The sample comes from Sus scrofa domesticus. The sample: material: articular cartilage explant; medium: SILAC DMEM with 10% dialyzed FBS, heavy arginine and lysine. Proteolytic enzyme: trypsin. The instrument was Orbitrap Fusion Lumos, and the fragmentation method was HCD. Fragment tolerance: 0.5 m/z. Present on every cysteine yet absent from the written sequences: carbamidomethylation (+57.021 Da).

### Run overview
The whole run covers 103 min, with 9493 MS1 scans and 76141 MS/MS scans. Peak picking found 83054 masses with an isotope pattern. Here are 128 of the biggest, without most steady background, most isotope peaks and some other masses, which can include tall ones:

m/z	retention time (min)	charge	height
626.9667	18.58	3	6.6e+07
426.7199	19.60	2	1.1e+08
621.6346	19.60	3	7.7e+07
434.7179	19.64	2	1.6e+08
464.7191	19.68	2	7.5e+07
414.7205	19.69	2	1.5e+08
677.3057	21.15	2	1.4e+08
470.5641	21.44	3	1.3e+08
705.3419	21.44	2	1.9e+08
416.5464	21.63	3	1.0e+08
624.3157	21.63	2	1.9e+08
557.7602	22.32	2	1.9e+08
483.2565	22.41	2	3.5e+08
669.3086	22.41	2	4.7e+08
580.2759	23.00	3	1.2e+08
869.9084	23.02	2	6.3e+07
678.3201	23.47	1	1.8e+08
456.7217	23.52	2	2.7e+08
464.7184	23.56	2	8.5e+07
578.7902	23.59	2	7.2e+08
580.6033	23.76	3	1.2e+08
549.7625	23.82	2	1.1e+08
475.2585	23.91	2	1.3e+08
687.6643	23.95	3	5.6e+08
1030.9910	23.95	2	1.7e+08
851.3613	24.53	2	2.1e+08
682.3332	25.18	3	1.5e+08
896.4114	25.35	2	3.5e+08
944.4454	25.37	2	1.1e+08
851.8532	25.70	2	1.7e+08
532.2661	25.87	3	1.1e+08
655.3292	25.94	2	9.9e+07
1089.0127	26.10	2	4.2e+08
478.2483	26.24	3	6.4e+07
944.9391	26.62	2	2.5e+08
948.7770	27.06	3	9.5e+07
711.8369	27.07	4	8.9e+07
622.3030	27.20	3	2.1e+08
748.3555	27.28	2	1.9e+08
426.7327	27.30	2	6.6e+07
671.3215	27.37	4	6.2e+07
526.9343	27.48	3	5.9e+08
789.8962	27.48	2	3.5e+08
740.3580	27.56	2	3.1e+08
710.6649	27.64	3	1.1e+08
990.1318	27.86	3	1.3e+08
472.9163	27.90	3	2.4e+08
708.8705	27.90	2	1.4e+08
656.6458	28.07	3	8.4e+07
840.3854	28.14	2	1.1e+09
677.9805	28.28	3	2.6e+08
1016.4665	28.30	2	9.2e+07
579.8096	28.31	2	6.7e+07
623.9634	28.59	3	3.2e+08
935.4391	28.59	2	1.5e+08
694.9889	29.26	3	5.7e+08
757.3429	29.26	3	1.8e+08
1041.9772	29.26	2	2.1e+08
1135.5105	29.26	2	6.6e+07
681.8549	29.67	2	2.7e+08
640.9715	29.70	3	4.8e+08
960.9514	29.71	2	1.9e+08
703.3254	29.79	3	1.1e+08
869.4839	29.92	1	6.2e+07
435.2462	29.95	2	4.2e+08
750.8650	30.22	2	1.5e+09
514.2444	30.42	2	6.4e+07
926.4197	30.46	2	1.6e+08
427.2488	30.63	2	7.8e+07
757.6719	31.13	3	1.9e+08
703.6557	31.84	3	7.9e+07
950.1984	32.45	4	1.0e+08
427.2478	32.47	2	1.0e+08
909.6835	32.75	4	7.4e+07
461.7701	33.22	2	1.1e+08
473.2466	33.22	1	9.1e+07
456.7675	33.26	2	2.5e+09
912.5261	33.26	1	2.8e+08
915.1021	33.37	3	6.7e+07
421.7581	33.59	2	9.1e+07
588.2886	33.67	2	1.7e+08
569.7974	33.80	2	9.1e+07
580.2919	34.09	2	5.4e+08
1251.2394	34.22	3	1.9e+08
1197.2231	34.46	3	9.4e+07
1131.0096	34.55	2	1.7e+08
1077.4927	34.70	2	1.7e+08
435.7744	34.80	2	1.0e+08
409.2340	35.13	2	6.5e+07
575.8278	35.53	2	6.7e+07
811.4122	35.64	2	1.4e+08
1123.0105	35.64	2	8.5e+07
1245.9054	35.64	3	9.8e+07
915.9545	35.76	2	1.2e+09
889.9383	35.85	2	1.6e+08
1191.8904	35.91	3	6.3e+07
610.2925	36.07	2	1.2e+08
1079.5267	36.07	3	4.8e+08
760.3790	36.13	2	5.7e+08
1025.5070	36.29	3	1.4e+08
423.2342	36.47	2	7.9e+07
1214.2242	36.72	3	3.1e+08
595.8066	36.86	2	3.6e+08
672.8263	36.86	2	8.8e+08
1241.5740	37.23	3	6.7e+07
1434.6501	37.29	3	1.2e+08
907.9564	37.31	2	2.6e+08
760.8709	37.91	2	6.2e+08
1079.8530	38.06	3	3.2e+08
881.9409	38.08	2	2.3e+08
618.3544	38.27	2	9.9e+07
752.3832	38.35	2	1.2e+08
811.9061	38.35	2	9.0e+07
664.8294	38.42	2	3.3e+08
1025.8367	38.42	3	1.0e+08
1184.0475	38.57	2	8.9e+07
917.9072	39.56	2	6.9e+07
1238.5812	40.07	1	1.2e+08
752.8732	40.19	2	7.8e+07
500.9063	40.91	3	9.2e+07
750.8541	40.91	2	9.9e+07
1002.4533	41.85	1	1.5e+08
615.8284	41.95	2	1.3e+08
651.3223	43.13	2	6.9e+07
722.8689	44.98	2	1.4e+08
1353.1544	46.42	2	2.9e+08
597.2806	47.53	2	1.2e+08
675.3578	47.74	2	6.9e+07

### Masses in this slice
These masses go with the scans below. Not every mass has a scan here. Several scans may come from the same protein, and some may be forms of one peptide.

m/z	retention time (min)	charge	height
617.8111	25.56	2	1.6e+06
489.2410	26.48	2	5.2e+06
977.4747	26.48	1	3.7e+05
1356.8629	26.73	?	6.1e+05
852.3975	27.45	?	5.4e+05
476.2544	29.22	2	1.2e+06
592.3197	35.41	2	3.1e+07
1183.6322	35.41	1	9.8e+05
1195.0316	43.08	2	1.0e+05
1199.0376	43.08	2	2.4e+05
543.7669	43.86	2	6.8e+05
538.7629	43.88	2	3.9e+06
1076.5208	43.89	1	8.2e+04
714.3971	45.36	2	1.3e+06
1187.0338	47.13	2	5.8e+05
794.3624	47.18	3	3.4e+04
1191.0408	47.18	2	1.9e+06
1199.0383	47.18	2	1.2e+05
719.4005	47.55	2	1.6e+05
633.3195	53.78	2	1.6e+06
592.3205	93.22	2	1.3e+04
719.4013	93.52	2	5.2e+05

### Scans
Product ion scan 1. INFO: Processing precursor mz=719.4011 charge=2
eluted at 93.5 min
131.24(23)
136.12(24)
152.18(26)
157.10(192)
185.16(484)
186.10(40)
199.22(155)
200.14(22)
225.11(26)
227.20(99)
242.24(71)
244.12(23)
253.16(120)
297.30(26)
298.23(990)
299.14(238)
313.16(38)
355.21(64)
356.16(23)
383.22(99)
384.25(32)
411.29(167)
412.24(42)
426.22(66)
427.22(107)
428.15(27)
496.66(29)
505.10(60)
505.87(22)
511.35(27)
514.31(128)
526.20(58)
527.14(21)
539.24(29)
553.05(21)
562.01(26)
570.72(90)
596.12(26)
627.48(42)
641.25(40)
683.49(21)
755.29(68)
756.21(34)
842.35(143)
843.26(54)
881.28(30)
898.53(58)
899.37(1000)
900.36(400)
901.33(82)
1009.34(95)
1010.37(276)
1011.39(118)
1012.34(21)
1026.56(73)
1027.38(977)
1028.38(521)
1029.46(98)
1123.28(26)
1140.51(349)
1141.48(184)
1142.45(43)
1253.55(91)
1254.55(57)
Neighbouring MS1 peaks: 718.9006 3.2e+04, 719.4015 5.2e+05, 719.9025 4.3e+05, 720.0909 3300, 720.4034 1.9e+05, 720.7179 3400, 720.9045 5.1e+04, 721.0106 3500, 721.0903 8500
Peak assignments:
- y3 +EIR(+10), 427.22
- y4 +V, 526.20
- y5 +D, 641.25
- y6 +N, 755.29
- y7 +S, 842.35
- y8 +G, 899.37
- y9 +Q, 1027.38
- y9++, 514.31
- y10 +I, 1140.51
- y10++, 570.72
- b4, 411.29
- b5 +Q, 539.24
- b6 +G, 596.12
- b7 +S, 683.49
- y8-H2O, 881.28
- y9-H2O, 1009.34
- y9-NH3, 1010.37
- a2, 157.10
- a4, 383.22
- a5, 511.35
- y1 or b2, 185.16
- y2 or b3, 298.23
- y11 or b12, 1253.55
- b4 M+1, 412.24
- y3 M+1, 428.15
- y4 M+1, 527.14
- y6 M+1, 756.21
- y7 M+1, 843.26
- y8 M+1, 900.36
- y9 M+1, 1028.38
- y10 M+1, 1141.48
Peptide candidates:
1) ALLIQGSNDVEIR(+10) [0.99]
From: Collagen type II alpha 1 chain (COL2A1, A0A8D0WGK8)

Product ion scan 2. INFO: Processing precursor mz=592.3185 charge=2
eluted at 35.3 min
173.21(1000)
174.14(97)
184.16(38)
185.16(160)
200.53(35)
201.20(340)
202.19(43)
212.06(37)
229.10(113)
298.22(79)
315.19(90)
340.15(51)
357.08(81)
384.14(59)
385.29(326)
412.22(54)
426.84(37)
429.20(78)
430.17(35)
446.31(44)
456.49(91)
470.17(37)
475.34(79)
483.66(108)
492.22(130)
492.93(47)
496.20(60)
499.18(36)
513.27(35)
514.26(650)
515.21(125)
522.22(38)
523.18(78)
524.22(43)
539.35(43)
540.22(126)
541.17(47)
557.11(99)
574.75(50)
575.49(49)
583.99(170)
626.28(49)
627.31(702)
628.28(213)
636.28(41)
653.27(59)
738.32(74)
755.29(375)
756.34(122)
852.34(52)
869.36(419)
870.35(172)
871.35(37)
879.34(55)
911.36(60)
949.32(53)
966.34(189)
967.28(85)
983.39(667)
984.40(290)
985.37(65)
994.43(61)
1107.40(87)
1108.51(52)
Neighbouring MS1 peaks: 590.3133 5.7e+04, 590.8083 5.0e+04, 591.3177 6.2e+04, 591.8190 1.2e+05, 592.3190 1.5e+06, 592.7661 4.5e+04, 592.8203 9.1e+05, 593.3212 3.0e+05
Peak assignments:
- y1 +R(+10), 185.16
- y3 +SI, 385.29
- y4 +E, 514.26
- y5 +I, 627.31
- y6 +Q, 755.29
- y7 +N, 869.36
- y8 +N, 983.39
- y8++, 492.22
- b2 +SL, 201.20
- b3 +N, 315.19
- b4 +N, 429.20
- b5 +Q, 557.11
- y4-H2O, 496.20
- y6-NH3, 738.32
- y7-NH3, 852.34
- y8-NH3, 966.34
- b4-NH3, 412.22
- b5-H2O, 539.35
- b5-NH3, 540.22
- b6-NH3, 653.27
- a2, 173.21
- y4 M+1, 515.21
- b5-NH3 M+1, 541.17
- y5 M+1, 628.28
- y6 M+1, 756.34
- y7 M+1, 870.35
- y8-NH3 M+1, 967.28
- y8 M+1, 984.40
Peptide candidates:
1) SLNNQIESIR(+10) [0.99]
From: Collagen type II alpha 1 chain (COL2A1, A0A8D0WGK8)

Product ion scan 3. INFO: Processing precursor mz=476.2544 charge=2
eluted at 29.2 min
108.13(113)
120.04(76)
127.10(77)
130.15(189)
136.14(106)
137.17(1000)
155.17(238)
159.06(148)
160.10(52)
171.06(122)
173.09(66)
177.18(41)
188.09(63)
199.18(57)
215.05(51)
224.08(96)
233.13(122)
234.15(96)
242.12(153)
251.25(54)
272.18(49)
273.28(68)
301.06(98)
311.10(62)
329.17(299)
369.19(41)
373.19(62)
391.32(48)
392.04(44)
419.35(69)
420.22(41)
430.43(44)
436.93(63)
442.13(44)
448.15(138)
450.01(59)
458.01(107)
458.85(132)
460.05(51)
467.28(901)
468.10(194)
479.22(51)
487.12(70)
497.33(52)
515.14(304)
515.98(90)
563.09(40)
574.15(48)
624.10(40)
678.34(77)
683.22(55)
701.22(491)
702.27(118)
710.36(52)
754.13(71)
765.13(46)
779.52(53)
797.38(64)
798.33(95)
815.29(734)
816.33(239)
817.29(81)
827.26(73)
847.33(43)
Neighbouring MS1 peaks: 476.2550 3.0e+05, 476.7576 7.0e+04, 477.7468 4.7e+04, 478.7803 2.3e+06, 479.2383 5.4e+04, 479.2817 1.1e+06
Peak assignments:
- y1 +K(+8), 155.17
- y2 +S, 242.12
- y3 +S, 329.17
- y4 +W, 515.14
- y5 +W, 701.22
- y6 +N, 815.29
- b2 +K(+8)N, 251.25
- b5 +WWS, 710.36
- y1-H2O, 137.17
- y2-H2O, 224.08
- y3-H2O, 311.10
- y4-H2O, 497.33
- y5-H2O, 683.22
- y6-NH3, 798.33
- b2-H2O, 233.13
- parent-H2O++, 467.28
- imm. W, 159.06
- y4 M+1, 515.98
- y5 M+1, 702.27
- y6 M+1, 816.33
Peptide candidates:
1) K(+8)NWWSSK(+8) [0.99]
From: Collagen type II alpha 1 chain (COL2A1, A0A8D0WGK8)

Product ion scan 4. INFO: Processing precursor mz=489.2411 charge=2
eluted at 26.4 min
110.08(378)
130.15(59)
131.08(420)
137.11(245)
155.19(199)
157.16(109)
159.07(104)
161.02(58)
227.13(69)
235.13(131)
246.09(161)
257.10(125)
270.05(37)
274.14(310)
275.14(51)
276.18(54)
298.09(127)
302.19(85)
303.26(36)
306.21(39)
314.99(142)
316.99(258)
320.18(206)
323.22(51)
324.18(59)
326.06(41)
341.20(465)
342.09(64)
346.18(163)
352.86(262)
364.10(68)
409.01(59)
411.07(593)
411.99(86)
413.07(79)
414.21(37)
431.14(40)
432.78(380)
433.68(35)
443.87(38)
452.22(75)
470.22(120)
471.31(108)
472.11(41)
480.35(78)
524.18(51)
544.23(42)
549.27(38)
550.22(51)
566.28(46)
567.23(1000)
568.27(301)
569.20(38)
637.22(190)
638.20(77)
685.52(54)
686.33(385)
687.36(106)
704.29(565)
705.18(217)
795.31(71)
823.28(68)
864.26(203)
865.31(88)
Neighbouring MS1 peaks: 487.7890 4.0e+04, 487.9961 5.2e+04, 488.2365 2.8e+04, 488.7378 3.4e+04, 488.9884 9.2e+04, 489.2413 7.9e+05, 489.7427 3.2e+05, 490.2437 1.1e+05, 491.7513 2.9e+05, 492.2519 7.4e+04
Peak assignments:
- y1 +K(+8), 155.19
- y2 +W, 341.20
- y3 +E, 470.22
- y4 +P, 567.23
- y5 +H, 704.29
- y5++, 352.86
- y6 +C, 864.26
- y6++, 432.78
- b2 +LC, 274.14
- b3 +H, 411.07
- b5 +PE, 637.22
- b6 +W, 823.28
- y1-H2O, 137.11
- y2-H2O, 323.22
- y2-NH3, 324.18
- y3-H2O, 452.22
- y4-H2O, 549.27
- y4-NH3, 550.22
- a2, 246.09
- a6, 795.31
- imm. H, 110.08
- imm. W, 159.07
- b3 M+1, 411.99
- y4 M+1, 568.27
- b5 M+1, 638.20
- y5 M+1, 705.18
- y6 M+1, 865.31
Peptide candidates:
1) LCHPEWK(+8) [0.99]
From: Collagen type II alpha 1 chain (COL2A1, A0A8D0WGK8)

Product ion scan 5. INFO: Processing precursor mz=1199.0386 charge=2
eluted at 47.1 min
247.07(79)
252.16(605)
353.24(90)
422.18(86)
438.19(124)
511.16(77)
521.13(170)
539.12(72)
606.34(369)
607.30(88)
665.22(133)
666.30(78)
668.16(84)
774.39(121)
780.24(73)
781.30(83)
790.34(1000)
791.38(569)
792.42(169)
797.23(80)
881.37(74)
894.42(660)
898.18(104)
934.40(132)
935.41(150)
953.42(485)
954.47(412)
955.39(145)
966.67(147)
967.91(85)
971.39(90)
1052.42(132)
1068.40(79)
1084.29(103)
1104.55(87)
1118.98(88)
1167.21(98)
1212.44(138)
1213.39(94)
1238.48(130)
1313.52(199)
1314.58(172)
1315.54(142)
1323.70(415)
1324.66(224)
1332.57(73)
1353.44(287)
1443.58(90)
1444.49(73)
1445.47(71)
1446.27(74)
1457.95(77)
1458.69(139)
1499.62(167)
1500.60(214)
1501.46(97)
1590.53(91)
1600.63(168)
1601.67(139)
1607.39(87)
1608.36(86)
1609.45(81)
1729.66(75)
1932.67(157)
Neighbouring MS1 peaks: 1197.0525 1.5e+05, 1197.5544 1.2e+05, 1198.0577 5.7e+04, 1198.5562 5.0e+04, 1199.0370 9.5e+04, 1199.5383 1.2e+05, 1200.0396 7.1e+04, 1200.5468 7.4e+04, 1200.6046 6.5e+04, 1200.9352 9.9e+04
Peak assignments:
- y2 +PK(+8), 252.16
- y4 +SV, 438.19
- y6 +PA, 606.34
- y8 +PS, 790.34
- y9 +Y, 953.42
- y10 +V, 1052.42
- y11 +C, 1212.44
- y12 +T, 1313.52
- y14 +GE, 1499.62
- y15 +T, 1600.63
- y16 +E, 1729.66
- b2 +VF, 247.07
- b4 +CN, 521.13
- b5 +M(ox), 668.16
- b6 +E, 797.23
- b7 +T, 898.18
- b9 +GE, 1084.29
- b13, 1607.39
- y9-H2O, 935.41
- b6-NH3, 780.24
- b7-NH3, 881.37
- b10-H2O, 1167.21
- b13-NH3, 1590.53
- y6 M+1, 607.30
- y8 M+1, 791.38
- y11 M+1, 1213.39
- y12 M+1, 1314.58
- y15 M+1, 1601.67
- b13 M+1, 1608.36
Peptide candidates:
1) VFCNM(ox)ETGETCVYPSPASVPK(+8) [0.99]
From: Collagen type II alpha 1 chain (COL2A1, A0A8D0WGK8)

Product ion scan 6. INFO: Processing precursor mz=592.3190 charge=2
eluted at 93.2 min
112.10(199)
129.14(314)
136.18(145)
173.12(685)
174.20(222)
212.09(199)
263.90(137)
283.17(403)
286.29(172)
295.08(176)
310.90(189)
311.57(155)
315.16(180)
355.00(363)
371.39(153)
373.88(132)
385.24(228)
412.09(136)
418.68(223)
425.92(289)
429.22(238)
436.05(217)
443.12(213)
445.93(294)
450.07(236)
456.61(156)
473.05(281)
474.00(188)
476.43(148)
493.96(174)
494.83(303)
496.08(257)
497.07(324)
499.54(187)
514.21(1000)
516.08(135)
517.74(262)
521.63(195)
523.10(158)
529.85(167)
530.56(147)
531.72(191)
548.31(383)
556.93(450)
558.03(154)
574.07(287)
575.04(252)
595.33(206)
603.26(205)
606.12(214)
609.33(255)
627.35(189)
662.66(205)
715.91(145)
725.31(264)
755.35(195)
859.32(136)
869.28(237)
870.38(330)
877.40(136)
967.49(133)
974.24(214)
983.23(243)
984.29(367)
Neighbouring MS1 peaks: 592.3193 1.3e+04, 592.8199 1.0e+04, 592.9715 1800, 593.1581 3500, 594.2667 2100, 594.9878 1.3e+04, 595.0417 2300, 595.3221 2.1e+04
The same precursor as scan 2, but 58 min later. The peaks in common include that scan's b3, b4, b5, y3, y4, y5, y6 and y8.
Peak assignments:
- y3 +SIR(+10), 385.24
- y4 +E, 514.21
- y5 +I, 627.35
- y6 +Q, 755.35
- y8 +NN, 983.23
- b3 +SLN, 315.16
- b4 +N, 429.22
- b5 +Q, 556.93
- b4-NH3, 412.09
- a2, 173.12
- y7 or b8-NH3, 869.28
- b5 M+1, 558.03
Peptide candidates:
1) SLNNQIESIR(+10) [0.99]
From: Collagen type II alpha 1 chain (COL2A1, A0A8D0WGK8)

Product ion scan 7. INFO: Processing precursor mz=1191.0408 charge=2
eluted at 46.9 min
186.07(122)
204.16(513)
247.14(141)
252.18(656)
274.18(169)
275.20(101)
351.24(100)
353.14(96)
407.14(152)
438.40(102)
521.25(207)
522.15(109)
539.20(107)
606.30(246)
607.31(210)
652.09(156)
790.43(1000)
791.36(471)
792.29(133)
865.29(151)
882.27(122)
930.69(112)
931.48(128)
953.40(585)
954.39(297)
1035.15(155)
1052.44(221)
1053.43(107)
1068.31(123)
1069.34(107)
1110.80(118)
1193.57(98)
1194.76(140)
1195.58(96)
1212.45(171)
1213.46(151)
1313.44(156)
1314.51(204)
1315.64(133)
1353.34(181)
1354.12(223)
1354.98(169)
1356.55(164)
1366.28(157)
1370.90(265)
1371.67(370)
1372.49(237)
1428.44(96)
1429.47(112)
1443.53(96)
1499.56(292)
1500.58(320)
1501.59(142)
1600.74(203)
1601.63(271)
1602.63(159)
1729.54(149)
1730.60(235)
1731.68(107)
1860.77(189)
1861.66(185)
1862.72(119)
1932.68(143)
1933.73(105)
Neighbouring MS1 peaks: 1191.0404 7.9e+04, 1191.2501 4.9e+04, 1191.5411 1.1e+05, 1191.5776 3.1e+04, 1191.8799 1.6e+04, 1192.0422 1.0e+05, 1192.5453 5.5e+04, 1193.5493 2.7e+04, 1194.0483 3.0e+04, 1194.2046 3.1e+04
Against scan 5, this peptide measures about 16.00 Da lighter. Recurring here: scan 5's y8, y9, y10, y11, y12, y14, y15 and y16. Shifted by that mass: that scan's b5 to 652.09, b7 to 882.27, b9 to 1068.31.
Peak assignments:
- y2 +PK(+8), 252.18
- y3 +V, 351.24
- y4 +S, 438.40
- y6 +PA, 606.30
- y8 +PS, 790.43
- y9 +Y, 953.40
- y10 +V, 1052.44
- y11 +C, 1212.45
- y12 +T, 1313.44
- y14 +GE, 1499.56
- y15 +T, 1600.74
- y16 +E, 1729.54
- y17 +M, 1860.77
- b2 +VF, 247.14
- b3 +C, 407.14
- b4 +N, 521.25
- b5 +M, 652.09
- b7 +ET, 882.27
- b9 +GE, 1068.31
- b12 +TCV, 1428.44
- b7-NH3 or y16++, 865.29
- y8 M+1, 791.36
- y9 M+1, 954.39
- y10 M+1, 1053.43
- y11 M+1, 1213.46
- y14 M+1, 1500.58
- y17 M+1, 1861.66
Peptide candidates:
1) VFCNMETGETCVYPSPASVPK(+8) [0.99]
From: Collagen type II alpha 1 chain (COL2A1, A0A8D0WGK8)

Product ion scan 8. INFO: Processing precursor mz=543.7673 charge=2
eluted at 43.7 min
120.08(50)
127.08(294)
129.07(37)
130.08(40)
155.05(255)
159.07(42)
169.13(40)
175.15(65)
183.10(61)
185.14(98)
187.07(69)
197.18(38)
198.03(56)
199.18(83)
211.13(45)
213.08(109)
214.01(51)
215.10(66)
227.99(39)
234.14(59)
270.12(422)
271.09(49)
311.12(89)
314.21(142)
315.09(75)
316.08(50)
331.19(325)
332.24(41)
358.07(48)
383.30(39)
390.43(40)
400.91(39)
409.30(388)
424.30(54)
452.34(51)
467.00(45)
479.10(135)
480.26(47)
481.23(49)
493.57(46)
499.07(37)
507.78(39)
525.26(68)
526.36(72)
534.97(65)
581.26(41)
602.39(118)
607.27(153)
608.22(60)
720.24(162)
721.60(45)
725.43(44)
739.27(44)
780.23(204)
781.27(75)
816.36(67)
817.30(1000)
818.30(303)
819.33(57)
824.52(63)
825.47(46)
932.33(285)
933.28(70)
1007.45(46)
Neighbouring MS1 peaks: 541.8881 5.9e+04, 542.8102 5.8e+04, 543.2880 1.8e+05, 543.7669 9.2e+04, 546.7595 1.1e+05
Peak assignments:
- y1 +R(+10), 185.14
- y3 +YM, 479.10
- y4 +Q, 607.27
- y5 +L, 720.24
- y6 +P, 817.30
- y6++, 409.30
- y7 +D, 932.33
- b2 +GP, 155.05
- b3 +D, 270.12
- a2, 127.08
- y6 M+1, 818.30
- y7 M+1, 933.28
Peptide candidates:
1) GPDPLQYMR(+10) [0.99]
From: Collagen type II alpha 1 chain (COL2A1, A0A8D0WGK8)

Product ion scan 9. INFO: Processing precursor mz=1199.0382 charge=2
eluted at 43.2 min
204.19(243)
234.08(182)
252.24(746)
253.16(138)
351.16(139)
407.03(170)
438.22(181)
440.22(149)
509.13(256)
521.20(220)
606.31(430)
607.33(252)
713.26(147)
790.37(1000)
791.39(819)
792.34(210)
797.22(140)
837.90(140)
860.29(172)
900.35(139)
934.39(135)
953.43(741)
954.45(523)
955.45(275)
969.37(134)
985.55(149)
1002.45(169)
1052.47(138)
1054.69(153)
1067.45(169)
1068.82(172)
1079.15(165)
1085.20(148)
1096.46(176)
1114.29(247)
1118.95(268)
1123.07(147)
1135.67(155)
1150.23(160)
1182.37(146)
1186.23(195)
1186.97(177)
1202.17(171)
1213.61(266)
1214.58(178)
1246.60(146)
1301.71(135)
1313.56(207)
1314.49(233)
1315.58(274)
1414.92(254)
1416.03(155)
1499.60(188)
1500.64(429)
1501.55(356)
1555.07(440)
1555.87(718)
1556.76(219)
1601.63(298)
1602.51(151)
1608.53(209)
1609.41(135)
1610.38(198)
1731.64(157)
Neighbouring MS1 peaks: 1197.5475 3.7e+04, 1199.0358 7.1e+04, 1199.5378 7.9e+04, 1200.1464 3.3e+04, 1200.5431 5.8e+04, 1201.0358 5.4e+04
Same precursor as scan 5, but 4 min earlier. Shared peaks include scan 5's y2, y4, y6, y8, y9, y10, y12 and y14.
Peak assignments:
- y2 +PK(+8), 252.24
- y3 +V, 351.16
- y4 +S, 438.22
- y5 +A, 509.13
- y6 +P, 606.31
- y8 +PS, 790.37
- y9 +Y, 953.43
- y10 +V, 1052.47
- y12 +TC, 1313.56
- y14 +GE, 1499.60
- b3 +VFC, 407.03
- b4 +N, 521.20
- b6 +M(ox)E, 797.22
- y2-H2O, 234.08
- y9 M+1, 954.45
Peptide candidates:
1) VFCNM(ox)ETGETCVYPSPASVPK(+8) [0.99]
From: Collagen type II alpha 1 chain (COL2A1, A0A8D0WGK8)

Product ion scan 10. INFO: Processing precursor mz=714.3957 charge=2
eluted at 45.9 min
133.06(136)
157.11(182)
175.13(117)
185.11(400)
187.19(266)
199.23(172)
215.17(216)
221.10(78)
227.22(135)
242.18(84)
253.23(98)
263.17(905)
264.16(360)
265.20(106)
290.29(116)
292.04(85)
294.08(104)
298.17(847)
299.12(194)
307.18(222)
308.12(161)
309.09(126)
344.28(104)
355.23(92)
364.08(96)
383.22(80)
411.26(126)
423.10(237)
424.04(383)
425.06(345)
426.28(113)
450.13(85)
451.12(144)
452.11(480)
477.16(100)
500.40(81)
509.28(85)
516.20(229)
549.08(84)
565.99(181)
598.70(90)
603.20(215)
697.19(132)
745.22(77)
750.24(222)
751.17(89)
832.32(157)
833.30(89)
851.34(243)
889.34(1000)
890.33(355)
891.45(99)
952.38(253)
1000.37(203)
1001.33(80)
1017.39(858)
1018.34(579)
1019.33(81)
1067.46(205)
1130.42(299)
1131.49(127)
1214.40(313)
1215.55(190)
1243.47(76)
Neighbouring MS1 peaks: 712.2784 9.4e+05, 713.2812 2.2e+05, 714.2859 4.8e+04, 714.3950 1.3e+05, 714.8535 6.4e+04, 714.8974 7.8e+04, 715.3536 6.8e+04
Against scan 1, the neutral mass is about 10.01 Da lighter. Recurring here: scan 1's b4. Moved by the same mass: scan 1's y4 to 516.20, y6 to 745.22, y7 to 832.32, y8 to 889.34, y9 to 1017.39.
Peak assignments:
- y1 +R, 175.13
- y4 +VEI, 516.20
- y6 +ND, 745.22
- y7 +S, 832.32
- y8 +G, 889.34
- y9 +Q, 1017.39
- y9++, 509.28
- y10 +I, 1130.42
- y10++, 565.99
- y11 +L, 1243.47
- b2 +AL, 185.11
- b3 +L, 298.17
- b4 +I, 411.26
- y9-NH3, 1000.37
- a4, 383.22
- a2 or y1-H2O, 157.11
- y7 M+1, 833.30
- y8 M+1, 890.33
- y9-NH3 M+1, 1001.33
- y9 M+1, 1018.34
- y10 M+1, 1131.49
Peptide candidates:
1) ALLIQGSNDVEIR [0.99]
From: Collagen type II alpha 1 chain (COL2A1, A0A8D0WGK8)

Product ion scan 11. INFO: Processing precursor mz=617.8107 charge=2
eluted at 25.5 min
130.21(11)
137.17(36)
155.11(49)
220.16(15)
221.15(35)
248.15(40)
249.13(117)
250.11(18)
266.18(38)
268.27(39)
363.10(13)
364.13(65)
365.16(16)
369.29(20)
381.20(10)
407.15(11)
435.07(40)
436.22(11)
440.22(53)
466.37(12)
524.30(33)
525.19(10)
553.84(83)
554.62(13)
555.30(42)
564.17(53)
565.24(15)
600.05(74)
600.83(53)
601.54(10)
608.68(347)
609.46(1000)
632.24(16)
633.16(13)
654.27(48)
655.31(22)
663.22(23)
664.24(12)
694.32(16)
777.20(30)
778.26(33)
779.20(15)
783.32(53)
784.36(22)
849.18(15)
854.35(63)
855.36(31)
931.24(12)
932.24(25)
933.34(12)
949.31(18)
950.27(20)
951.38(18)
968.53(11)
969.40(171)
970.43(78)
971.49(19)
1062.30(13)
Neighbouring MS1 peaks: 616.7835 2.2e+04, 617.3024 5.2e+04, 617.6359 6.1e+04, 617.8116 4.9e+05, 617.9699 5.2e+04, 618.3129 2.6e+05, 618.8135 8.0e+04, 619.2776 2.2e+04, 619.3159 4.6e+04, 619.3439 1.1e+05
Peak assignments:
- y1 +K(+8), 155.11
- y2 +L, 268.27
- y4 +AT, 440.22
- y5 +D, 555.30
- y6 +V, 654.27
- y7 +E, 783.32
- y8 +A, 854.35
- y9 +D, 969.40
- y10++ +H, 553.84
- b2 +QH, 266.18
- y1-H2O, 137.17
- b2-H2O, 248.15
- b2-NH3, 249.13
- b3-NH3, 364.13
- b4-NH3, 435.07
- b5-NH3, 564.17
- b6-NH3, 663.22
- b7-H2O, 777.20
- b7-NH3, 778.26
- b9-NH3, 950.27
- parent-H2O++, 608.68
- b3-NH3 M+1, 365.16
- b4-NH3 M+1, 436.22
- b5-NH3 M+1, 565.24
- y6 M+1, 655.31
- b6-NH3 M+1, 664.24
- b7-NH3 M+1, 779.20
- y7 M+1, 784.36
- y8 M+1, 855.36
- y9 M+1, 970.43
Peptide candidates:
1) QHDAEVDATLK(+8) [0.99]
From: Collagen type II alpha 1 chain (COL2A1, A0A8D0WGK8)

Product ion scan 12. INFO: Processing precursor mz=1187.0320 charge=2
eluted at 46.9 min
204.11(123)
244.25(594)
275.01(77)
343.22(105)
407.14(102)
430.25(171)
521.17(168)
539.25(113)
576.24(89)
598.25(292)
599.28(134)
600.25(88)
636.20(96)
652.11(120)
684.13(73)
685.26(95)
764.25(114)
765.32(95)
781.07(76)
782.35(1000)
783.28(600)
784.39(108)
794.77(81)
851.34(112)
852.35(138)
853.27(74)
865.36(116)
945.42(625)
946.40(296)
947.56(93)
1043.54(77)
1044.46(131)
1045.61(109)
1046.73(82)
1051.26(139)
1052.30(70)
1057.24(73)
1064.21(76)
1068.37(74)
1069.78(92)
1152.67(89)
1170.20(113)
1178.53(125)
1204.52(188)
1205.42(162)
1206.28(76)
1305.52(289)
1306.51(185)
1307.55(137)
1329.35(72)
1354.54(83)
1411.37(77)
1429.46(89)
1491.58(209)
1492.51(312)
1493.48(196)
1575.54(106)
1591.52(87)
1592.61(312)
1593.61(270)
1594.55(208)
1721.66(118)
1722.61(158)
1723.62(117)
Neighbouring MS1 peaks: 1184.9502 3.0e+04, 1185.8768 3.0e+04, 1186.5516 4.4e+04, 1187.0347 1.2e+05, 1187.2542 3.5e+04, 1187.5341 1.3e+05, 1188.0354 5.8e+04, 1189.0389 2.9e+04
Against scan 7, this peptide measures about 8.02 Da lighter. Shared peaks include that scan's b3, b4, b5 and b9. Moved by the same mass: that scan's y2 to 244.25, y3 to 343.22, y4 to 430.25, y6 to 598.25, y8 to 782.35.
Peak assignments:
- y2 +PK, 244.25
- y3 +V, 343.22
- y4 +S, 430.25
- y6 +PA, 598.25
- y7 +S, 685.26
- y8 +P, 782.35
- y9 +Y, 945.42
- y10 +V, 1044.46
- y11 +C, 1204.52
- y12 +T, 1305.52
- y14 +GE, 1491.58
- y15 +T, 1592.61
- y16 +E, 1721.66
- y19++ +CNM, 1064.21
- b3 +VFC, 407.14
- b4 +N, 521.17
- b5 +M, 652.11
- b6 +E, 781.07
- b9 +TGE, 1068.37
- b11 +TC, 1329.35
- b13 +VY, 1591.52
- y16-H2O++, 852.35
- b7-NH3, 865.36
- b9-NH3, 1051.26
- b12-NH3, 1411.37
- b6-NH3 or y8-H2O, 764.25
- y6 M+1, 599.28
- y8 M+1, 783.28
- y9 M+1, 946.40
- y10 M+1, 1045.61
- b9-NH3 M+1, 1052.30
- y11 M+1, 1205.42
- y12 M+1, 1306.51
- y15 M+1, 1593.61
Peptide candidates:
1) VFCNMETGETCVYPSPASVPK [0.99]
From: Collagen type II alpha 1 chain (COL2A1, A0A8D0WGK8)

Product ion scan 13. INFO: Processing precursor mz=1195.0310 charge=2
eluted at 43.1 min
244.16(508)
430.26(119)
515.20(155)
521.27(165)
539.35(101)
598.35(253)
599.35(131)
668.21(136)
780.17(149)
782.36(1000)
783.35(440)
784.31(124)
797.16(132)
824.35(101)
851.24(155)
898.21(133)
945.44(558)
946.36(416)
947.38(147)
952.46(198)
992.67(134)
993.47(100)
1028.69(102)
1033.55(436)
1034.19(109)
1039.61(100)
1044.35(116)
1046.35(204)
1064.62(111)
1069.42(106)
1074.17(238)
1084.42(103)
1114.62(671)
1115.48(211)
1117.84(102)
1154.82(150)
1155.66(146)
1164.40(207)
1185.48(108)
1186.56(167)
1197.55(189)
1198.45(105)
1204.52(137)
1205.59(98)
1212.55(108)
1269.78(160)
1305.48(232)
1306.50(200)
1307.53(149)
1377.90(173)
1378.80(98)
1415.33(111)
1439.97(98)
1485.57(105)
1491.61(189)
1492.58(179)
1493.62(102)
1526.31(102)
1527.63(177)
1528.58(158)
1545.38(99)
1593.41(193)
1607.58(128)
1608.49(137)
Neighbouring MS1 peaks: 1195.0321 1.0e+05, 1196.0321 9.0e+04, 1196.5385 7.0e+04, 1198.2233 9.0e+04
Compared with scan 9, the neutral mass is about 8.01 Da lighter. Shared peaks include scan 9's b4 and b6. Shifted by that mass: that scan's y2 to 244.16, y4 to 430.26, y6 to 598.35, y8 to 782.36, y9 to 945.44.
Peak assignments:
- y2 +PK, 244.16
- y4 +SV, 430.26
- y6 +PA, 598.35
- y8 +PS, 782.36
- y9 +Y, 945.44
- y10 +V, 1044.35
- y11 +C, 1204.52
- y12 +T, 1305.48
- y14 +GE, 1491.61
- b4, 521.27
- b5 +M(ox), 668.21
- b6 +E, 797.16
- b7 +T, 898.21
- b9 +GE, 1084.42
- b10 +T, 1185.48
- b13 +CVY, 1607.58
- b6-NH3, 780.17
- y6 M+1, 599.35
- y8 M+1, 783.35
- y9 M+1, 946.36
- y11 M+1, 1205.59
- y12 M+1, 1306.50
- y14 M+1, 1492.58
- b13 M+1, 1608.49
Peptide candidates:
1) VFCNM(ox)ETGETCVYPSPASVPK [0.99]
From: Collagen type II alpha 1 chain (COL2A1, A0A8D0WGK8)

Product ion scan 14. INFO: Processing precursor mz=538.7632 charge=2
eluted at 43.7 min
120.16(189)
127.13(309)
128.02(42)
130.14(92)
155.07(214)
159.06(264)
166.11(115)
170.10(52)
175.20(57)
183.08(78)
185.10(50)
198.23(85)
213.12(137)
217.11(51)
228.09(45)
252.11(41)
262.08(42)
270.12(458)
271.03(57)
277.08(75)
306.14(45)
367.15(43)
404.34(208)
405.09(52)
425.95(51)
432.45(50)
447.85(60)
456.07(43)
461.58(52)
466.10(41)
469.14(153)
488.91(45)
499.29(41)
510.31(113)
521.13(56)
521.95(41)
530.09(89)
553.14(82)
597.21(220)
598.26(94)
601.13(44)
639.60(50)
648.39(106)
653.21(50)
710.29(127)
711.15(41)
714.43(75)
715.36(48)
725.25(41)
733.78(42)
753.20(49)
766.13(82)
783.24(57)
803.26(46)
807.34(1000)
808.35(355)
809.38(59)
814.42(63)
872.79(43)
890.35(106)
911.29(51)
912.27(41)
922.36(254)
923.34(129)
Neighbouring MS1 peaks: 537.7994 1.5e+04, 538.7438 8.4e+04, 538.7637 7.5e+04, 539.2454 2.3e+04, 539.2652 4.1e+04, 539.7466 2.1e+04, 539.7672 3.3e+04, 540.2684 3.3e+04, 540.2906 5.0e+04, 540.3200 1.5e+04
Relative to scan 8, this peptide measures about 10.01 Da lighter. The peaks in common include that scan's b2 and b3. Shifted by that mass: that scan's y1 to 175.20, y3 to 469.14, y4 to 597.21, y5 to 710.29, y6 to 807.34.
Peak assignments:
- y1 +R, 175.20
- y2 +M, 306.14
- y3 +Y, 469.14
- y4 +Q, 597.21
- y5 +L, 710.29
- y6 +P, 807.34
- y6++, 404.34
- y7 +D, 922.36
- y8++ +P, 510.31
- b2 +GP, 155.07
- b3 +D, 270.12
- b4 +P, 367.15
- b3-H2O, 252.11
- b7-H2O, 753.20
- a2, 127.13
- y4 M+1, 598.26
- y5 M+1, 711.15
- y6 M+1, 808.35
- y7 M+1, 923.34
Peptide candidates:
1) GPDPLQYMR [0.99]
From: Collagen type II alpha 1 chain (COL2A1, A0A8D0WGK8)

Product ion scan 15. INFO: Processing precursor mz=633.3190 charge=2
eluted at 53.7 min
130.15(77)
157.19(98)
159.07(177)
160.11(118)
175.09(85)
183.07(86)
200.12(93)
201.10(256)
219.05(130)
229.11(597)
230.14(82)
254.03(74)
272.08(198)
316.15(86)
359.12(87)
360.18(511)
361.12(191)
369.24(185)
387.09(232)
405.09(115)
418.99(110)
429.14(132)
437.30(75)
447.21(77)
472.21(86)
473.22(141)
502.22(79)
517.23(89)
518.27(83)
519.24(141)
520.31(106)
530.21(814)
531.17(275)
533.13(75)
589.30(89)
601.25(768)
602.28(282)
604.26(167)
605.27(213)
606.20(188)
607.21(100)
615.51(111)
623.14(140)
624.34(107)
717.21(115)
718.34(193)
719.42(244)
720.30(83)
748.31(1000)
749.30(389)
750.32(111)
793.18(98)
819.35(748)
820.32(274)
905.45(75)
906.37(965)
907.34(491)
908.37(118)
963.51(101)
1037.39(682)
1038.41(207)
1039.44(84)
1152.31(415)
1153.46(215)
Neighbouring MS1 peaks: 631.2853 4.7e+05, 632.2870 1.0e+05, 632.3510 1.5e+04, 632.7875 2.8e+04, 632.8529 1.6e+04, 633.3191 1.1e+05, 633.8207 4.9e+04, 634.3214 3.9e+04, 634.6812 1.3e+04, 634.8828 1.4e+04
Peak assignments:
- y1 +R, 175.09
- y3 +GQ, 360.18
- y4 +L, 473.22
- y5 +G, 530.21
- y6 +A, 601.25
- y7 +F, 748.31
- y8 +A, 819.35
- y9 +S, 906.37
- y10 +M, 1037.39
- y10++, 519.24
- y11 +D, 1152.31
- b2 +ID, 229.11
- b4 +MS, 447.21
- b8, 793.18
- b10 +LG, 963.51
- b4-H2O, 429.14
- a2, 201.10
- y5 M+1, 531.17
- y6 M+1, 602.28
- y7 M+1, 749.30
- y8 M+1, 820.32
- y9 M+1, 907.34
- y10 M+1, 1038.41
- y11 M+1, 1153.46
Peptide candidates:
1) IDMSAFAGLGQR [0.99]
From: Collagen type II alpha 1 chain (COL2A1, A0A8D0WGK8)

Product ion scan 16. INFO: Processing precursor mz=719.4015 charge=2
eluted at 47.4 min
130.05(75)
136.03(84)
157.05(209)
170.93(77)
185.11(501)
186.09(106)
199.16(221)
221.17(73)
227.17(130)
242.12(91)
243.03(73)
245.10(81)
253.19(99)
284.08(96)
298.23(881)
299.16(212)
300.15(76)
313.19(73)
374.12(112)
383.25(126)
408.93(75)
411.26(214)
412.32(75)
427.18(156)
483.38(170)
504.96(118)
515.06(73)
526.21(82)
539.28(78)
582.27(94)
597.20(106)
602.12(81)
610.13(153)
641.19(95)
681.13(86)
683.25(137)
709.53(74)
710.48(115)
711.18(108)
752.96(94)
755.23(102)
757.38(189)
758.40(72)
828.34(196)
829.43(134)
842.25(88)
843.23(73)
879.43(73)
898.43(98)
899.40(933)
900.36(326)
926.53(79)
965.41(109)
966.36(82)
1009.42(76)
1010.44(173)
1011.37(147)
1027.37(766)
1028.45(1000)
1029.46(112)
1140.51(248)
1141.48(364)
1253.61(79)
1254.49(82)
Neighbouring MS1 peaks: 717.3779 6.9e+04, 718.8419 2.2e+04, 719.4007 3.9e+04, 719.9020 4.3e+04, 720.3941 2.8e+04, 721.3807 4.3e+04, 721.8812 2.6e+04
The same precursor as scan 1, but 46 min earlier. Shared peaks include that scan's b7, y3, y4, y5, y6, y7, y8 and y9.
Peak assignments:
- y3 +EIR(+10), 427.18
- y4 +V, 526.21
- y5 +D, 641.19
- y6 +N, 755.23
- y7 +S, 842.25
- y8 +G, 899.40
- y9 +Q, 1027.37
- b4, 411.26
- b5 +Q, 539.28
- b7 +GS, 683.25
- y9-H2O, 1009.42
- y9-NH3, 1010.44
- a2, 157.05
- a4, 383.25
- y1 or b2, 185.11
- y2 or b3, 298.23
- y10 or b11, 1140.51
- parent-H2O++, 710.48
- b4 M+1, 412.32
- y8 M+1, 900.36
Peptide candidates:
1) ALLIQGSNDVEIR(+10) [0.99]
From: Collagen type II alpha 1 chain (COL2A1, A0A8D0WGK8)

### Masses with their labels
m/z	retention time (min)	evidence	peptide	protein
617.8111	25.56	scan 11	QHDAEVDATLK(+8)	COL2A1
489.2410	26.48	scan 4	LCHPEWK(+8)	COL2A1
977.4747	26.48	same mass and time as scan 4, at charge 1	LCHPEWK(+8)	COL2A1
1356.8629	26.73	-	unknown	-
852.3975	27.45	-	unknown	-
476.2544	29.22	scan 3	K(+8)NWWSSK(+8)	COL2A1
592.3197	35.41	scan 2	SLNNQIESIR(+10)	COL2A1
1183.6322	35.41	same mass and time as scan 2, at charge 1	SLNNQIESIR(+10)	COL2A1
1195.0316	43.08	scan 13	VFCNM(ox)ETGETCVYPSPASVPK	COL2A1
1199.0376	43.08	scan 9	VFCNM(ox)ETGETCVYPSPASVPK(+8)	COL2A1
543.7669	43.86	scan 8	GPDPLQYMR(+10)	COL2A1
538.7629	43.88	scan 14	GPDPLQYMR	COL2A1
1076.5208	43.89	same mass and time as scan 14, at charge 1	GPDPLQYMR	COL2A1
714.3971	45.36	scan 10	ALLIQGSNDVEIR	COL2A1
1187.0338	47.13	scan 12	VFCNMETGETCVYPSPASVPK	COL2A1
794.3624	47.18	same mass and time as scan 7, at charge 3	VFCNMETGETCVYPSPASVPK(+8)	COL2A1
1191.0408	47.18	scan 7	VFCNMETGETCVYPSPASVPK(+8)	COL2A1
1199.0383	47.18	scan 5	VFCNM(ox)ETGETCVYPSPASVPK(+8)	COL2A1
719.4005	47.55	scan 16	ALLIQGSNDVEIR(+10)	COL2A1
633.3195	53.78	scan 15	IDMSAFAGLGQR	COL2A1
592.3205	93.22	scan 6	SLNNQIESIR(+10)	COL2A1
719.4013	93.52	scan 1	ALLIQGSNDVEIR(+10)	COL2A1

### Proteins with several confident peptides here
- Scans 1, 2, 3, 4, 5, 6, 7, 8, 9, 10, 11, 12, 13, 14, 15 and 16: 8 peptides of Collagen type II alpha 1 chain (COL2A1, A0A8D0WGK8). These scans cover residues 1218-1229, 1232-1240, 1250-1270, 1288-1294, 1313-1340 and 1410-1422 of its 1487 residues.